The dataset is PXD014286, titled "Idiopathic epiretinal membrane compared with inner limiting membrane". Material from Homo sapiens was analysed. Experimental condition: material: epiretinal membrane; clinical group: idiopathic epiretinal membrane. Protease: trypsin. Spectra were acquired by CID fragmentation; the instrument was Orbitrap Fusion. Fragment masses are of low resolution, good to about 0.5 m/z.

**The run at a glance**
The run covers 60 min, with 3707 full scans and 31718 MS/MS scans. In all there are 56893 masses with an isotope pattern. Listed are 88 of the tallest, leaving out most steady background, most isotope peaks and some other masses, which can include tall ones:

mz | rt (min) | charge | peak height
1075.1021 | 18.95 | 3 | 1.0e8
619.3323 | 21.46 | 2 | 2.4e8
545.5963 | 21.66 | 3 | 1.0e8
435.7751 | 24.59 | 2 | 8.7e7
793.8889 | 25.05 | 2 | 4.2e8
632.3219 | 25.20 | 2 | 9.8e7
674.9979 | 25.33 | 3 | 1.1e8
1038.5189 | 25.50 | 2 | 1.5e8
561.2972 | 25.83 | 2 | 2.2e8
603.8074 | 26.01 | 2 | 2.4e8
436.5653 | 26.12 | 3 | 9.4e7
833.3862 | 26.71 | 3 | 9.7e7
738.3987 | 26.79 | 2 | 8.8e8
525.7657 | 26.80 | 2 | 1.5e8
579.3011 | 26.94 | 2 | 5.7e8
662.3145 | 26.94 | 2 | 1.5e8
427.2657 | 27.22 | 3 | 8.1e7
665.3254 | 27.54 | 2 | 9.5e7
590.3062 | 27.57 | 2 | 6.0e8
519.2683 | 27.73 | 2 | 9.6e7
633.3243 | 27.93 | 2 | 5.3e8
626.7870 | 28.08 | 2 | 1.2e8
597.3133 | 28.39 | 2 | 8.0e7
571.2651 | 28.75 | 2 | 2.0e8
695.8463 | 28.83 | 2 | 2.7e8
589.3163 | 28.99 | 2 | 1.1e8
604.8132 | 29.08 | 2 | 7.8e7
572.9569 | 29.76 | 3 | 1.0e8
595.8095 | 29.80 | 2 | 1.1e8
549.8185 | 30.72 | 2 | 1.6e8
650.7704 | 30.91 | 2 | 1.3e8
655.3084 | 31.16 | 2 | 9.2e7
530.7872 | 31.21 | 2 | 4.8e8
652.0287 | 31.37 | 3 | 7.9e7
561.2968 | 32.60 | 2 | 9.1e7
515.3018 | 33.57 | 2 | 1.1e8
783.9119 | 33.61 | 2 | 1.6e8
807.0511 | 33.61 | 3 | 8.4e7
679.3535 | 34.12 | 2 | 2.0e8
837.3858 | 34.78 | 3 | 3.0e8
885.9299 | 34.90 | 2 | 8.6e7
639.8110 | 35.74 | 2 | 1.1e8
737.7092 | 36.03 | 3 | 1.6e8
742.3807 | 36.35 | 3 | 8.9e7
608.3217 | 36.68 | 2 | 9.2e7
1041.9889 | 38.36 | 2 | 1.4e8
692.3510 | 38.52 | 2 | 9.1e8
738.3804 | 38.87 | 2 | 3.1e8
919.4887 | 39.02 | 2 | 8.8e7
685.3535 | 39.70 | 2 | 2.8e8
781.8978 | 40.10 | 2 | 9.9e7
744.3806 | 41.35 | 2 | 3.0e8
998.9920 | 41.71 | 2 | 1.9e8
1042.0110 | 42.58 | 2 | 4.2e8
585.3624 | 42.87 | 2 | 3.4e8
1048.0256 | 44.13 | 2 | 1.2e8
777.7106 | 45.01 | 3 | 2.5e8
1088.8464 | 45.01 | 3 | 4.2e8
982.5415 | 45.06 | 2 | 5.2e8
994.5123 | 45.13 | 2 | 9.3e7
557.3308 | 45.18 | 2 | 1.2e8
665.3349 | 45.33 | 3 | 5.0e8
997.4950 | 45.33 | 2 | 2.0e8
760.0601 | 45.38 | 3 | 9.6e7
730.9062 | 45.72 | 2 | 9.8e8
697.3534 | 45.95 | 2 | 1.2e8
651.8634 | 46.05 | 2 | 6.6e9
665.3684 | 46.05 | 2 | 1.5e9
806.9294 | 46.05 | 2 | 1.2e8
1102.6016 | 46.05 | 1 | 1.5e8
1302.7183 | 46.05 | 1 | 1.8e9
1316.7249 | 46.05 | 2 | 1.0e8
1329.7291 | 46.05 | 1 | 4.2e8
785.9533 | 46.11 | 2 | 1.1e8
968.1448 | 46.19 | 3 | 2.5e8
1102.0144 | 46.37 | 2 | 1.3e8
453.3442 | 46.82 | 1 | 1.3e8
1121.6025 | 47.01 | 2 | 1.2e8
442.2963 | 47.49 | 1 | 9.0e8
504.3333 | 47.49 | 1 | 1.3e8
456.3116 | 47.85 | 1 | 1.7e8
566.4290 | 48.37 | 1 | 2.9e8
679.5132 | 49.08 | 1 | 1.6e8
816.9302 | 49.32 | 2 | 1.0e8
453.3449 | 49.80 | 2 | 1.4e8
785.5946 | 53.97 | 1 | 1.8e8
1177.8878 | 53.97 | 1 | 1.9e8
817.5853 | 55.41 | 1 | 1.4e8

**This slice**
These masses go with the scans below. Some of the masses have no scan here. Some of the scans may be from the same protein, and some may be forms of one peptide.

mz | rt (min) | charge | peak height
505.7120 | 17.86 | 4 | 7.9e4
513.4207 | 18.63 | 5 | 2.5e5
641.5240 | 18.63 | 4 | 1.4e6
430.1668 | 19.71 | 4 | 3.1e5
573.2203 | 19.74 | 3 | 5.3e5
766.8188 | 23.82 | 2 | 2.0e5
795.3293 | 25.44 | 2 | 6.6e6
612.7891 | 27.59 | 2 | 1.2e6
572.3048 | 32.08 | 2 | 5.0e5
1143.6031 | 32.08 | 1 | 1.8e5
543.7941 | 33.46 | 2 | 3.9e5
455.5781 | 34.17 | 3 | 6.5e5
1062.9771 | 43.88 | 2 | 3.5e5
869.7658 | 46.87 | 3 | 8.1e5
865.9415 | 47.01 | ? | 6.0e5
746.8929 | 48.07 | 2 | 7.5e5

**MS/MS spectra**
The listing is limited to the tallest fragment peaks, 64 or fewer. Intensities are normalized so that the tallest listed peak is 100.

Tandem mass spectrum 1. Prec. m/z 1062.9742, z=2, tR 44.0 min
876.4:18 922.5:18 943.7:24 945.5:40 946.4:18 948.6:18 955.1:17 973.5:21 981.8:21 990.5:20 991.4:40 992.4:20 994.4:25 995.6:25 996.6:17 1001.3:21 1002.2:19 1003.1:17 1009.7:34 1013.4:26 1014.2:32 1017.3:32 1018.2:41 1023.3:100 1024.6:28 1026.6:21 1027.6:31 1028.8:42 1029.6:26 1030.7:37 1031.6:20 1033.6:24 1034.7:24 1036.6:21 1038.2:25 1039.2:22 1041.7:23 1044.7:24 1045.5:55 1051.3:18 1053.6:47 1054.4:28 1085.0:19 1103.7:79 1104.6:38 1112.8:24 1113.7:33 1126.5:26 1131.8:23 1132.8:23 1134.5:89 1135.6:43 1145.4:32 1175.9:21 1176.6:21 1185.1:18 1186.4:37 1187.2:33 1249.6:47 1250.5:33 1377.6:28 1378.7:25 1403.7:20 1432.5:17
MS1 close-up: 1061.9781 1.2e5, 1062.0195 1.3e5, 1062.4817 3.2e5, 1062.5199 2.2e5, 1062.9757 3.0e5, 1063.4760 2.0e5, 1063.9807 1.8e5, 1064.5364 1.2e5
Peptide candidates:
#1 DFLN[Deamidated]QEGADPDSIEM[Oxidation]VATR: less likely, 35%
#2 DFLNQ[Deamidated]EGADPDSIEM[Oxidation]VATR: less likely, 20%
Ion assignments under the best match:
876.4 18 b8
922.5 18 y8
943.7 24 unassigned
945.5 40 unassigned
946.4 18 unassigned
948.6 18 unassigned
955.1 17 unassigned
973.5 21 unassigned
981.8 21 unassigned
990.5 20 unassigned
991.4 40 b9
992.4 20 b9 iso1
994.4 25 unassigned
995.6 25 unassigned
996.6 17 unassigned
1001.3 21 unassigned
1002.2 19 unassigned
1003.1 17 unassigned
1009.7 34 unassigned
1013.4 26 unassigned
1014.2 32 unassigned
1017.3 32 unassigned
1018.2 41 unassigned
1023.3 100 unassigned
1024.6 28 unassigned
1026.6 21 unassigned
1027.6 31 unassigned
1028.8 42 unassigned
1029.6 26 unassigned
1030.7 37 unassigned
1031.6 20 unassigned
1033.6 24 unassigned
1034.7 24 unassigned
1036.6 21 unassigned
1038.2 25 unassigned
1039.2 22 unassigned
1041.7 23 unassigned
1044.7 24 unassigned
1045.5 55 unassigned
1051.3 18 unassigned
1053.6 47 unassigned
1054.4 28 unassigned
1085.0 19 unassigned
1103.7 79 unassigned
1104.6 38 unassigned
1112.8 24 unassigned
1113.7 33 unassigned
1126.5 26 unassigned
1131.8 23 unassigned
1132.8 23 unassigned
1134.5 89 y10
1135.6 43 y10 iso1
1145.4 32 unassigned
1175.9 21 unassigned
1176.6 21 unassigned
1185.1 18 unassigned
1186.4 37 unassigned
1187.2 33 unassigned
1249.6 47 y11
1250.5 33 y11 iso1
1377.6 28 y13
1378.7 25 y13 iso1
1403.7 20 b13
1432.5 17 unassigned

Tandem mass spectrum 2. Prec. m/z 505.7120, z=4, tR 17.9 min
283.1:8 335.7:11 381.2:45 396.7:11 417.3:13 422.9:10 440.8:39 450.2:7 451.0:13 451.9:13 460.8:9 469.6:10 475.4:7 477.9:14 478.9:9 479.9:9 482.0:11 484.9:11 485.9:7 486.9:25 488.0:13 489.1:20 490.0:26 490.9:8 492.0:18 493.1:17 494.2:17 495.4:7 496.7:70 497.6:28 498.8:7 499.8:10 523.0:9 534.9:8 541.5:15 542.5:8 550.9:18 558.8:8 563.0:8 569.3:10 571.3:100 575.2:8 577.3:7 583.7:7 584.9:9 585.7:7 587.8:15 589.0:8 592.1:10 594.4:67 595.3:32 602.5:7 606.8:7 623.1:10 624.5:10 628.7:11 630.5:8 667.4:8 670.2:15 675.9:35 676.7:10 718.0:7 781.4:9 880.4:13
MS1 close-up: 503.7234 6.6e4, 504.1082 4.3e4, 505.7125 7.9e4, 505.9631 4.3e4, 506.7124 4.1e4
Peptide candidates:
#1 C[Carbamidomethyl]HQDEYSQQIVC[Carbamidomethyl]HC[Carbamidomethyl]R: almost certain, 98%
Ion assignments:
283.1 8 unassigned
335.7 11 b5^2
381.2 45 unassigned
396.7 11 unassigned
417.3 13 b6^2
422.9 10 y6^2
440.8 39 unassigned
450.2 7 unassigned
451.0 13 unassigned
451.9 13 unassigned
460.8 9 b7^2
469.6 10 unassigned
475.4 7 unassigned
477.9 14 unassigned
478.9 9 unassigned
479.9 9 unassigned
482.0 11 unassigned
484.9 11 unassigned
485.9 7 unassigned
486.9 25 y7^2
488.0 13 unassigned
489.1 20 unassigned
490.0 26 unassigned
490.9 8 unassigned
492.0 18 unassigned
493.1 17 unassigned
494.2 17 unassigned
495.4 7 unassigned
496.7 70 unassigned
497.6 28 unassigned
498.8 7 unassigned
499.8 10 unassigned
523.0 9 unassigned
534.9 8 unassigned
541.5 15 unassigned
542.5 8 unassigned
550.9 18 y8^2
558.8 8 unassigned
563.0 8 unassigned
569.3 10 unassigned
571.3 100 unassigned
575.2 8 unassigned
577.3 7 unassigned
583.7 7 unassigned
584.9 9 unassigned
585.7 7 unassigned
587.8 15 unassigned
589.0 8 unassigned
592.1 10 unassigned
594.4 67 y9^2
595.3 32 unassigned
602.5 7 unassigned
606.8 7 unassigned
623.1 10 unassigned
624.5 10 unassigned
628.7 11 unassigned
630.5 8 unassigned
667.4 8 unassigned
670.2 15 b5
675.9 35 y10^2
676.7 10 unassigned
718.0 7 unassigned
781.4 9 unassigned
880.4 13 unassigned

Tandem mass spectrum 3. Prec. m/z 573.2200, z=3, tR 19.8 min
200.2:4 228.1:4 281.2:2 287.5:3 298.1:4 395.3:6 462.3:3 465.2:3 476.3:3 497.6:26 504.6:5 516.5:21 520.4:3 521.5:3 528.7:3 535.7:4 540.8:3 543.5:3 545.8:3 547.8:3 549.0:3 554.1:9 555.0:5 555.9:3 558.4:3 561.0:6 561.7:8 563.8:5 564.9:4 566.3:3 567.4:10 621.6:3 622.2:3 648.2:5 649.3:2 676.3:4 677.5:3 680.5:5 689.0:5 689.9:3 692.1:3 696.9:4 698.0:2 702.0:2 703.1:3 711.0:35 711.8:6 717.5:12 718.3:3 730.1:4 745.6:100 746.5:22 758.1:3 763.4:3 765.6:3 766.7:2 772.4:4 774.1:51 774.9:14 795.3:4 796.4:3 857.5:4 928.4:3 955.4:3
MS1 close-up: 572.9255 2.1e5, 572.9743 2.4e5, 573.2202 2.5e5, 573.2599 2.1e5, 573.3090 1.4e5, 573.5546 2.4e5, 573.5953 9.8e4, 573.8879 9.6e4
Peptide candidates:
#1 C[Carbamidomethyl]HPC[Carbamidomethyl]HAC[Carbamidomethyl]FGDWDR: almost certain, 99%
Ion assignments:
200.2 4 unassigned
228.1 4 unassigned
281.2 2 unassigned
287.5 3 unassigned
298.1 4 b2
395.3 6 unassigned
462.3 3 unassigned
465.2 3 unassigned
476.3 3 y3
497.6 26 unassigned
504.6 5 unassigned
516.5 21 unassigned
520.4 3 unassigned
521.5 3 unassigned
528.7 3 unassigned
535.7 4 unassigned
540.8 3 unassigned
543.5 3 unassigned
545.8 3 unassigned
547.8 3 unassigned
549.0 3 unassigned
554.1 9 unassigned
555.0 5 unassigned
555.9 3 unassigned
558.4 3 unassigned
561.0 6 unassigned
561.7 8 unassigned
563.8 5 unassigned
564.9 4 unassigned
566.3 3 unassigned
567.4 10 precursor-H2O^3
621.6 3 unassigned
622.2 3 unassigned
648.2 5 y5
649.3 2 y5 iso1
676.3 4 unassigned
677.5 3 unassigned
680.5 5 unassigned
689.0 5 unassigned
689.9 3 unassigned
692.1 3 b5
696.9 4 unassigned
698.0 2 unassigned
702.0 2 unassigned
703.1 3 unassigned
711.0 35 y11^2
711.8 6 unassigned
717.5 12 unassigned
718.3 3 unassigned
730.1 4 unassigned
745.6 100 unassigned
746.5 22 unassigned
758.1 3 unassigned
763.4 3 unassigned
765.6 3 unassigned
766.7 2 unassigned
772.4 4 unassigned
774.1 51 unassigned
774.9 14 unassigned
795.3 4 y6
796.4 3 unassigned
857.5 4 unassigned
928.4 3 unassigned
955.4 3 y7

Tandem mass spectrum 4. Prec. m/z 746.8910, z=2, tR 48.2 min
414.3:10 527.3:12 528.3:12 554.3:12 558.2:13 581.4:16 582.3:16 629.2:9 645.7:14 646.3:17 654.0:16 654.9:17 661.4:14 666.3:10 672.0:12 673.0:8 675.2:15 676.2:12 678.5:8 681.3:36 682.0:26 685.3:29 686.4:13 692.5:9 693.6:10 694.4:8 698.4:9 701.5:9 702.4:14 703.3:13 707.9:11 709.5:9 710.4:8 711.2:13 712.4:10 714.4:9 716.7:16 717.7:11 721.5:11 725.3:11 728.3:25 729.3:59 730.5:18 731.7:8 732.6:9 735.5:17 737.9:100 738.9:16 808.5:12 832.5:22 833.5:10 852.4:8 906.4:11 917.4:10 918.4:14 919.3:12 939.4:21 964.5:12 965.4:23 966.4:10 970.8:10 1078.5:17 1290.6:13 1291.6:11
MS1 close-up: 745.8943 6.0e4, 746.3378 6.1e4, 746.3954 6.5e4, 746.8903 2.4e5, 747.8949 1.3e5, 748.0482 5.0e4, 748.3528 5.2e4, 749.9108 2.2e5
Peptide candidates:
#1 VLVLEMFSGGDAAAL: more likely than not, 80%
Ion assignments:
414.3 10 unassigned
527.3 12 unassigned
528.3 12 unassigned
554.3 12 b5
558.2 13 unassigned
581.4 16 unassigned
582.3 16 unassigned
629.2 9 unassigned
645.7 14 unassigned
646.3 17 unassigned
654.0 16 unassigned
654.9 17 unassigned
661.4 14 y8
666.3 10 unassigned
672.0 12 unassigned
673.0 8 unassigned
675.2 15 unassigned
676.2 12 unassigned
678.5 8 unassigned
681.3 36 unassigned
682.0 26 unassigned
685.3 29 b6
686.4 13 b6 iso1
692.5 9 unassigned
693.6 10 unassigned
694.4 8 unassigned
698.4 9 unassigned
701.5 9 unassigned
702.4 14 unassigned
703.3 13 unassigned
707.9 11 unassigned
709.5 9 unassigned
710.4 8 unassigned
711.2 13 unassigned
712.4 10 unassigned
714.4 9 unassigned
716.7 16 unassigned
717.7 11 unassigned
721.5 11 unassigned
725.3 11 unassigned
728.3 25 unassigned
729.3 59 unassigned
730.5 18 unassigned
731.7 8 unassigned
732.6 9 unassigned
735.5 17 unassigned
737.9 100 precursor-H2O^2
738.9 16 unassigned
808.5 12 y9
832.5 22 b7
833.5 10 b7 iso1
852.4 8 unassigned
906.4 11 unassigned
917.4 10 unassigned
918.4 14 unassigned
919.3 12 unassigned
939.4 21 y10
964.5 12 unassigned
965.4 23 unassigned
966.4 10 unassigned
970.8 10 unassigned
1078.5 17 unassigned
1290.6 13 b13
1291.6 11 b13 iso1

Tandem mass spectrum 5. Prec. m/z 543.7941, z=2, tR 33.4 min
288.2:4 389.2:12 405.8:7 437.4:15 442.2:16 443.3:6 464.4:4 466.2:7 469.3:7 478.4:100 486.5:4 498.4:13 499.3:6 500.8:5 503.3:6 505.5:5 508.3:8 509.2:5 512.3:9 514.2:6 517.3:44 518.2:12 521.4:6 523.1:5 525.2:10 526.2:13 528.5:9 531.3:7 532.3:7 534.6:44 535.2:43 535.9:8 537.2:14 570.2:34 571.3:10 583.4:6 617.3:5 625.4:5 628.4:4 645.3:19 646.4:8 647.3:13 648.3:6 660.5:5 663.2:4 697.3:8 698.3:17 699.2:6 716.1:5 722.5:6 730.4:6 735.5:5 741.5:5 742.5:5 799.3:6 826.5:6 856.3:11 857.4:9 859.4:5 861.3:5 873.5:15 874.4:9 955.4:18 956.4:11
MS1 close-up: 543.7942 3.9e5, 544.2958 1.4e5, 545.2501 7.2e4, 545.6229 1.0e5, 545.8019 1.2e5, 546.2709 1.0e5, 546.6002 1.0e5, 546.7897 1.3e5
Peptide candidates:
#1 AQELQQTGVL: almost certain, 99%
Ion assignments:
288.2 4 y3
389.2 12 y4
405.8 7 unassigned
437.4 15 unassigned
442.2 16 b4
443.3 6 b4 iso1
464.4 4 unassigned
466.2 7 unassigned
469.3 7 unassigned
478.4 100 unassigned
486.5 4 unassigned
498.4 13 unassigned
499.3 6 unassigned
500.8 5 unassigned
503.3 6 unassigned
505.5 5 unassigned
508.3 8 unassigned
509.2 5 unassigned
512.3 9 unassigned
514.2 6 unassigned
517.3 44 y5
518.2 12 y5 iso1
521.4 6 unassigned
523.1 5 unassigned
525.2 10 unassigned
526.2 13 unassigned
528.5 9 unassigned
531.3 7 unassigned
532.3 7 unassigned
534.6 44 precursor-H2O^2
535.2 43 unassigned
535.9 8 unassigned
537.2 14 unassigned
570.2 34 b5
571.3 10 b5 iso1
583.4 6 unassigned
617.3 5 unassigned
625.4 5 unassigned
628.4 4 y6-NH3
645.3 19 y6
646.4 8 y6 iso1
647.3 13 unassigned
648.3 6 unassigned
660.5 5 unassigned
663.2 4 unassigned
697.3 8 unassigned
698.3 17 b6
699.2 6 b6 iso1
716.1 5 unassigned
722.5 6 unassigned
730.4 6 unassigned
735.5 5 unassigned
741.5 5 y7-NH3
742.5 5 unassigned
799.3 6 b7
826.5 6 unassigned
856.3 11 b8
857.4 9 unassigned
859.4 5 unassigned
861.3 5 unassigned
873.5 15 unassigned
874.4 9 unassigned
955.4 18 b9
956.4 11 b9 iso1

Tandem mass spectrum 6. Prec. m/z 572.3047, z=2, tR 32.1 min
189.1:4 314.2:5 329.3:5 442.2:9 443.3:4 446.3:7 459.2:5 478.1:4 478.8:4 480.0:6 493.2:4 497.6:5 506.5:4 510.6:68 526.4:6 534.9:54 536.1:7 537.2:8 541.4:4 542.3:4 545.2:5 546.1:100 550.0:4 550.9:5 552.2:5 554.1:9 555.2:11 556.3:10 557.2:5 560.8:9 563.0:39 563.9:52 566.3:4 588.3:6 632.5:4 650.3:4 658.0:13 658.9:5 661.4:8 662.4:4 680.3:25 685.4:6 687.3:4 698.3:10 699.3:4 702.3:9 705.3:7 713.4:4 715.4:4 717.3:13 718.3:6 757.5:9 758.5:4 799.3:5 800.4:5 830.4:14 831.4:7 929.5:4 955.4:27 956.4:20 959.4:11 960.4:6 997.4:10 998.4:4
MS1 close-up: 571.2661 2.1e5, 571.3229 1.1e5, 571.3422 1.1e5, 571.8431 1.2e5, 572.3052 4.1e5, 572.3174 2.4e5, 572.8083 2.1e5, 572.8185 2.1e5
Compared with scan 5, this peptide measures about 57.02 Da heavier. The peaks in common include scan 5's b4, b6, b7 and b9. Moved by the same mass: scan 5's y4 to 446.3 (y5 here), y6 to 702.3 (y7 here).
Peptide candidates:
#1 AQELQQTGVLG: almost certain, 99%
Ion assignments:
189.1 4 y2
314.2 5 unassigned
329.3 5 b3
442.2 9 b4
443.3 4 unassigned
446.3 7 y5
459.2 5 unassigned
478.1 4 unassigned
478.8 4 unassigned
480.0 6 unassigned
493.2 4 unassigned
497.6 5 unassigned
506.5 4 unassigned
510.6 68 unassigned
526.4 6 unassigned
534.9 54 unassigned
536.1 7 unassigned
537.2 8 unassigned
541.4 4 unassigned
542.3 4 unassigned
545.2 5 unassigned
546.1 100 unassigned
550.0 4 unassigned
550.9 5 unassigned
552.2 5 b5-H2O
554.1 9 unassigned
555.2 11 unassigned
556.3 10 unassigned
557.2 5 unassigned
560.8 9 unassigned
563.0 39 precursor-H2O^2
563.9 52 unassigned
566.3 4 unassigned
588.3 6 unassigned
632.5 4 unassigned
650.3 4 unassigned
658.0 13 unassigned
658.9 5 unassigned
661.4 8 unassigned
662.4 4 unassigned
680.3 25 b6-H2O
685.4 6 y7-NH3
687.3 4 unassigned
698.3 10 b6
699.3 4 b6 iso1
702.3 9 y7
705.3 7 unassigned
713.4 4 unassigned
715.4 4 unassigned
717.3 13 unassigned
718.3 6 unassigned
757.5 9 unassigned
758.5 4 unassigned
799.3 5 b7
800.4 5 unassigned
830.4 14 unassigned
831.4 7 unassigned
929.5 4 unassigned
955.4 27 b9
956.4 20 b9 iso1
959.4 11 unassigned
960.4 6 unassigned
997.4 10 unassigned
998.4 4 unassigned

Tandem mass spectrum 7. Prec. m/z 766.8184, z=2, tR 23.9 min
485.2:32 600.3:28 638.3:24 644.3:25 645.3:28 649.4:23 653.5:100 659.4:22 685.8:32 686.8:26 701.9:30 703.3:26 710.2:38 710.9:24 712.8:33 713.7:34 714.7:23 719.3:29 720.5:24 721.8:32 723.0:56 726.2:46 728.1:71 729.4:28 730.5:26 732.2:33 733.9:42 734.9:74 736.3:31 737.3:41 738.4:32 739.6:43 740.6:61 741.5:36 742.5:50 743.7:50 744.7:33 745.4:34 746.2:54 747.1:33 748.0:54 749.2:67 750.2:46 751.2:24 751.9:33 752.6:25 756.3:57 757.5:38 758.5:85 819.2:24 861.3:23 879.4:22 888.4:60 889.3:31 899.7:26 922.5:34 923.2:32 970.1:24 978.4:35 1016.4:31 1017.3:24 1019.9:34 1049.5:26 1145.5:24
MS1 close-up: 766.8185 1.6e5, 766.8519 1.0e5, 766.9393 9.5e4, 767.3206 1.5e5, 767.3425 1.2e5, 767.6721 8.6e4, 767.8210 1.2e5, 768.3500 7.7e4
Peptide candidates:
#1 LNC[Carbamidomethyl]EQC[Carbamidomethyl]QDFYR: almost certain, 99%
Ion assignments:
485.2 32 y3
600.3 28 y4
638.3 24 unassigned
644.3 25 unassigned
645.3 28 b5
649.4 23 unassigned
653.5 100 y9^2
659.4 22 unassigned
685.8 32 unassigned
686.8 26 unassigned
701.9 30 unassigned
703.3 26 unassigned
710.2 38 unassigned
710.9 24 unassigned
712.8 33 unassigned
713.7 34 unassigned
714.7 23 unassigned
719.3 29 unassigned
720.5 24 unassigned
721.8 32 unassigned
723.0 56 unassigned
726.2 46 unassigned
728.1 71 y5
729.4 28 unassigned
730.5 26 unassigned
732.2 33 unassigned
733.9 42 unassigned
734.9 74 unassigned
736.3 31 unassigned
737.3 41 unassigned
738.4 32 unassigned
739.6 43 unassigned
740.6 61 unassigned
741.5 36 unassigned
742.5 50 unassigned
743.7 50 unassigned
744.7 33 unassigned
745.4 34 unassigned
746.2 54 unassigned
747.1 33 unassigned
748.0 54 unassigned
749.2 67 unassigned
750.2 46 unassigned
751.2 24 unassigned
751.9 33 unassigned
752.6 25 unassigned
756.3 57 unassigned
757.5 38 unassigned
758.5 85 unassigned
819.2 24 unassigned
861.3 23 unassigned
879.4 22 unassigned
888.4 60 y6
889.3 31 y6 iso1
899.7 26 unassigned
922.5 34 unassigned
923.2 32 unassigned
970.1 24 unassigned
978.4 35 unassigned
1016.4 31 y7
1017.3 24 y7 iso1
1019.9 34 unassigned
1049.5 26 unassigned
1145.5 24 y8

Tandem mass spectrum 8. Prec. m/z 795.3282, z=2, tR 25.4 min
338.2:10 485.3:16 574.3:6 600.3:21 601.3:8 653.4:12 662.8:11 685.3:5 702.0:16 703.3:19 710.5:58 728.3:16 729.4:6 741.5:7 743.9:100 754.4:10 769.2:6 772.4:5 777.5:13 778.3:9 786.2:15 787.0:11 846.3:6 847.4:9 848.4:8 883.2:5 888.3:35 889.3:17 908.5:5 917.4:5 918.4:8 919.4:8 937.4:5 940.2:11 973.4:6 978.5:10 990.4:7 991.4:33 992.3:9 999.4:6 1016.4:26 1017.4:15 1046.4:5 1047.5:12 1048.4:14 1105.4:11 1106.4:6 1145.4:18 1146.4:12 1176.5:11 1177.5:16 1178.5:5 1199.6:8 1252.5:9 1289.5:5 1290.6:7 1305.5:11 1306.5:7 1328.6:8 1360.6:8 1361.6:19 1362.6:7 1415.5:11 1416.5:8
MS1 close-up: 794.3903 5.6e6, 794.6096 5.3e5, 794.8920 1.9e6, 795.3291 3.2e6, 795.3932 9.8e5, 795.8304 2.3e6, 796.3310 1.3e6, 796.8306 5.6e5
Against scan 7, the neutral mass is about 57.02 Da heavier. Recurring here: scan 7's y3, y4, y5, y6, y7, y8 and y9^2.
Peptide candidates:
#1 GLNC[Carbamidomethyl]EQC[Carbamidomethyl]QDFYR: almost certain, 99%
Ion assignments:
338.2 10 y2
485.3 16 y3
574.3 6 b5
600.3 21 y4
601.3 8 y4 iso1
653.4 12 y9^2
662.8 11 unassigned
685.3 5 b6-NH3
702.0 16 unassigned
703.3 19 unassigned
710.5 58 y10^2
728.3 16 y5
729.4 6 y5 iso1
741.5 7 unassigned
743.9 100 unassigned
754.4 10 unassigned
769.2 6 unassigned
772.4 5 unassigned
777.5 13 unassigned
778.3 9 unassigned
786.2 15 precursor-H2O^2
787.0 11 unassigned
846.3 6 unassigned
847.4 9 unassigned
848.4 8 unassigned
883.2 5 unassigned
888.3 35 y6
889.3 17 y6 iso1
908.5 5 unassigned
917.4 5 unassigned
918.4 8 unassigned
919.4 8 unassigned
937.4 5 unassigned
940.2 11 unassigned
973.4 6 b8-NH3
978.5 10 unassigned
990.4 7 b8
991.4 33 unassigned
992.3 9 unassigned
999.4 6 y7-NH3
1016.4 26 y7
1017.4 15 y7 iso1
1046.4 5 unassigned
1047.5 12 unassigned
1048.4 14 unassigned
1105.4 11 b9
1106.4 6 b9 iso1
1145.4 18 y8
1146.4 12 y8 iso1
1176.5 11 unassigned
1177.5 16 unassigned
1178.5 5 unassigned
1199.6 8 unassigned
1252.5 9 b10
1289.5 5 unassigned
1290.6 7 unassigned
1305.5 11 y9
1306.5 7 y9 iso1
1328.6 8 unassigned
1360.6 8 unassigned
1361.6 19 unassigned
1362.6 7 unassigned
1415.5 11 b11
1416.5 8 b11 iso1

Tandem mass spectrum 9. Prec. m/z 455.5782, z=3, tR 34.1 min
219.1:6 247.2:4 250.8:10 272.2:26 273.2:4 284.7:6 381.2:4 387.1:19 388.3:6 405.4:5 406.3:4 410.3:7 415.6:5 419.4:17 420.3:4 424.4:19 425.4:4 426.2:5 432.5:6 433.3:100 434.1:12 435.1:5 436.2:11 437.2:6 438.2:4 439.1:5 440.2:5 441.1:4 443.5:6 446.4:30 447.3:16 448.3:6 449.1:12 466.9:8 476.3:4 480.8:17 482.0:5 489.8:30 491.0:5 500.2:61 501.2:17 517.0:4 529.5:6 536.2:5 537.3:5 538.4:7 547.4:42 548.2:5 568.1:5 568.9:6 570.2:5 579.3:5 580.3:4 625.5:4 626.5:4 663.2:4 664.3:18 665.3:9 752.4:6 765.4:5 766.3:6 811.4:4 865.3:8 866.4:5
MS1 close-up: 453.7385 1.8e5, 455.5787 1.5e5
Peptide candidates:
#1 LHTLGDN[Deamidated]LLDPR: highly likely, 90%
Ion assignments:
219.1 6 unassigned
247.2 4 unassigned
250.8 10 y4^2
272.2 26 y2
273.2 4 unassigned
284.7 6 unassigned
381.2 4 unassigned
387.1 19 y3
388.3 6 unassigned
405.4 5 unassigned
406.3 4 unassigned
410.3 7 unassigned
415.6 5 unassigned
419.4 17 unassigned
420.3 4 unassigned
424.4 19 b8-H2O^2
425.4 4 unassigned
426.2 5 unassigned
432.5 6 unassigned
433.3 100 b8^2
434.1 12 unassigned
435.1 5 unassigned
436.2 11 unassigned
437.2 6 unassigned
438.2 4 unassigned
439.1 5 unassigned
440.2 5 unassigned
441.1 4 unassigned
443.5 6 unassigned
446.4 30 unassigned
447.3 16 unassigned
448.3 6 unassigned
449.1 12 unassigned
466.9 8 unassigned
476.3 4 unassigned
480.8 17 b9-H2O^2
482.0 5 unassigned
489.8 30 b9^2
491.0 5 unassigned
500.2 61 y4
501.2 17 y4 iso1
517.0 4 unassigned
529.5 6 unassigned
536.2 5 unassigned
537.3 5 unassigned
538.4 7 unassigned
547.4 42 b10^2
548.2 5 unassigned
568.1 5 unassigned
568.9 6 unassigned
570.2 5 unassigned
579.3 5 unassigned
580.3 4 unassigned
625.5 4 unassigned
626.5 4 unassigned
663.2 4 unassigned
664.3 18 unassigned
665.3 9 unassigned
752.4 6 b7
765.4 5 unassigned
766.3 6 unassigned
811.4 4 unassigned
865.3 8 b8
866.4 5 b8 iso1

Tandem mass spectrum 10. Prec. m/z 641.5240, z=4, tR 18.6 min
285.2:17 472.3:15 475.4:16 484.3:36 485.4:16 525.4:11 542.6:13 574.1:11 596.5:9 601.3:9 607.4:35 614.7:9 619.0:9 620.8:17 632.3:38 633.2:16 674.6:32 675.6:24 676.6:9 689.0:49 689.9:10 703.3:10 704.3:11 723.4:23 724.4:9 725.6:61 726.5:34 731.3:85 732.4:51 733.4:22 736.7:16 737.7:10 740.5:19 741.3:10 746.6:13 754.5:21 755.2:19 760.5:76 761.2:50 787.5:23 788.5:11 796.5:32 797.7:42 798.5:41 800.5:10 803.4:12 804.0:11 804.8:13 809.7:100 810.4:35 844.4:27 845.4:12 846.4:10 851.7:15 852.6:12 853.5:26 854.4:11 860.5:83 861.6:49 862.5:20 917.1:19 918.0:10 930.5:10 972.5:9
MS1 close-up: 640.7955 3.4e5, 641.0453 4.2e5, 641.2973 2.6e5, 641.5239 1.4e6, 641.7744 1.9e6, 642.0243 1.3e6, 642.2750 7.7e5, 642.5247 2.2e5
Peptide candidates:
#1 HFATSC[Carbamidomethyl]HQDEYSQQIVC[Carbamidomethyl]HC[Carbamidomethyl]R: almost certain, 99%
Ion assignments:
285.2 17 b2
472.3 15 y3
475.4 16 unassigned
484.3 36 unassigned
485.4 16 unassigned
525.4 11 unassigned
542.6 13 unassigned
574.1 11 unassigned
596.5 9 unassigned
601.3 9 unassigned
607.4 35 b10^2
614.7 9 unassigned
619.0 9 unassigned
620.8 17 unassigned
632.3 38 y4
633.2 16 y4 iso1
674.6 32 unassigned
675.6 24 unassigned
676.6 9 unassigned
689.0 49 b11^2
689.9 10 unassigned
703.3 10 unassigned
704.3 11 b6
723.4 23 unassigned
724.4 9 unassigned
725.6 61 unassigned
726.5 34 unassigned
731.3 85 y5
732.4 51 unassigned
733.4 22 unassigned
736.7 16 unassigned
737.7 10 unassigned
740.5 19 y11^2
741.3 10 unassigned
746.6 13 unassigned
754.5 21 unassigned
755.2 19 unassigned
760.5 76 y18^3
761.2 50 unassigned
787.5 23 unassigned
788.5 11 unassigned
796.5 32 b13^2
797.7 42 y12^2
798.5 41 unassigned
800.5 10 unassigned
803.4 12 unassigned
804.0 11 unassigned
804.8 13 unassigned
809.7 100 y19^3
810.4 35 unassigned
844.4 27 y6
845.4 12 y6 iso1
846.4 10 unassigned
851.7 15 unassigned
852.6 12 unassigned
853.5 26 unassigned
854.4 11 unassigned
860.5 83 b14^2
861.6 49 unassigned
862.5 20 unassigned
917.1 19 b15^2
918.0 10 unassigned
930.5 10 y14^2
972.5 9 y7

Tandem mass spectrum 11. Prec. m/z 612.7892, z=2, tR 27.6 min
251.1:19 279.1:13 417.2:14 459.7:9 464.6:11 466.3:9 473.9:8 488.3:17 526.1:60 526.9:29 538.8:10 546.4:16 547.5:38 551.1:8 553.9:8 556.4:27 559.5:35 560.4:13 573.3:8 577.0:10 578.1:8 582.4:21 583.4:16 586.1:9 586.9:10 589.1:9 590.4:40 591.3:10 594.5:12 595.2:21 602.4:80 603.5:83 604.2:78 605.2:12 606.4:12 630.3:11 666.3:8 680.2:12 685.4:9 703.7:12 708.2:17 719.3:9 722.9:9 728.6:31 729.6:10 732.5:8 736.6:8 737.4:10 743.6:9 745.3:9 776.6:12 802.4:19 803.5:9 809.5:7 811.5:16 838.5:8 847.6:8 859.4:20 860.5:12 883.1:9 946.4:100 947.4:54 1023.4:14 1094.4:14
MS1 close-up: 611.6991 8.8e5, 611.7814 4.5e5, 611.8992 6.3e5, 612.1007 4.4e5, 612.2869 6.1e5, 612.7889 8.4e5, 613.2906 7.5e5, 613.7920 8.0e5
Peptide candidates:
#1 MFSGGDAAALER: almost certain, 99%
Ion assignments:
251.1 19 a2
279.1 13 b2
417.2 14 y3
459.7 9 unassigned
464.6 11 unassigned
466.3 9 unassigned
473.9 8 y10^2
488.3 17 y4
526.1 60 unassigned
526.9 29 unassigned
538.8 10 unassigned
546.4 16 unassigned
547.5 38 y11^2
551.1 8 unassigned
553.9 8 unassigned
556.4 27 unassigned
559.5 35 unassigned
560.4 13 unassigned
573.3 8 unassigned
577.0 10 unassigned
578.1 8 unassigned
582.4 21 unassigned
583.4 16 unassigned
586.1 9 unassigned
586.9 10 unassigned
589.1 9 unassigned
590.4 40 unassigned
591.3 10 unassigned
594.5 12 unassigned
595.2 21 b6
602.4 80 unassigned
603.5 83 precursor-H2O^2
604.2 78 unassigned
605.2 12 unassigned
606.4 12 unassigned
630.3 11 y6
666.3 8 b7
680.2 12 unassigned
685.4 9 unassigned
703.7 12 unassigned
708.2 17 unassigned
719.3 9 b8-H2O
722.9 9 unassigned
728.6 31 unassigned
729.6 10 unassigned
732.5 8 unassigned
736.6 8 unassigned
737.4 10 b8
743.6 9 unassigned
745.3 9 y7
776.6 12 unassigned
802.4 19 y8
803.5 9 y8 iso1
809.5 7 unassigned
811.5 16 unassigned
838.5 8 unassigned
847.6 8 unassigned
859.4 20 y9
860.5 12 y9 iso1
883.1 9 unassigned
946.4 100 y10
947.4 54 y10 iso1
1023.4 14 unassigned
1094.4 14 unassigned

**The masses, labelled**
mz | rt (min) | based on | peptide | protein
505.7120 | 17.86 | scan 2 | C[Carbamidomethyl]HQDEYSQQIVC[Carbamidomethyl]HC[Carbamidomethyl]R | LAMB2
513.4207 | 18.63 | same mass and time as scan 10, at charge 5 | HFATSC[Carbamidomethyl]HQDEYSQQIVC[Carbamidomethyl]HC[Carbamidomethyl]R | LAMB2
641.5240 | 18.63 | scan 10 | HFATSC[Carbamidomethyl]HQDEYSQQIVC[Carbamidomethyl]HC[Carbamidomethyl]R | LAMB2
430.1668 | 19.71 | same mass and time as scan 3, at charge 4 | C[Carbamidomethyl]HPC[Carbamidomethyl]HAC[Carbamidomethyl]FGDWDR | LAMB2
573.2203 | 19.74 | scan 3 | C[Carbamidomethyl]HPC[Carbamidomethyl]HAC[Carbamidomethyl]FGDWDR | LAMB2
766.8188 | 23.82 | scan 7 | LNC[Carbamidomethyl]EQC[Carbamidomethyl]QDFYR | LAMB2
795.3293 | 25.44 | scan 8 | GLNC[Carbamidomethyl]EQC[Carbamidomethyl]QDFYR | LAMB2
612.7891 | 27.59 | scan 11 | MFSGGDAAALER | LAMB2
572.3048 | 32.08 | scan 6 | AQELQQTGVLG | LAMB2
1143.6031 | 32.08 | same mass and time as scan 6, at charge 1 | AQELQQTGVLG | LAMB2
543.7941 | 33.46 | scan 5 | AQELQQTGVL | LAMB2
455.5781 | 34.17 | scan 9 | LHTLGDN[Deamidated]LLDPR | LAMB2
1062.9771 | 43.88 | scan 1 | DFLN[Deamidated]QEGADPDSIEM[Oxidation]VATR (only a guess) | LAMB2, if the peptide is right
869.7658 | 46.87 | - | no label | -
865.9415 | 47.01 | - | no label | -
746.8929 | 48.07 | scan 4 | VLVLEMFSGGDAAAL (uncertain) | LAMB2, if the peptide is right

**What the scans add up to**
- Scans 2, 3, 5, 6, 7, 8, 9, 10 and 11: 9 peptides of Laminin subunit beta-2 (LAMB2, P55268). These scans cover residues 252-263, 318-329, 729-740, 938-957, 1187-1199 and 1215-1225 of its 1798 residues. Scans 1 and 4 may belong here too.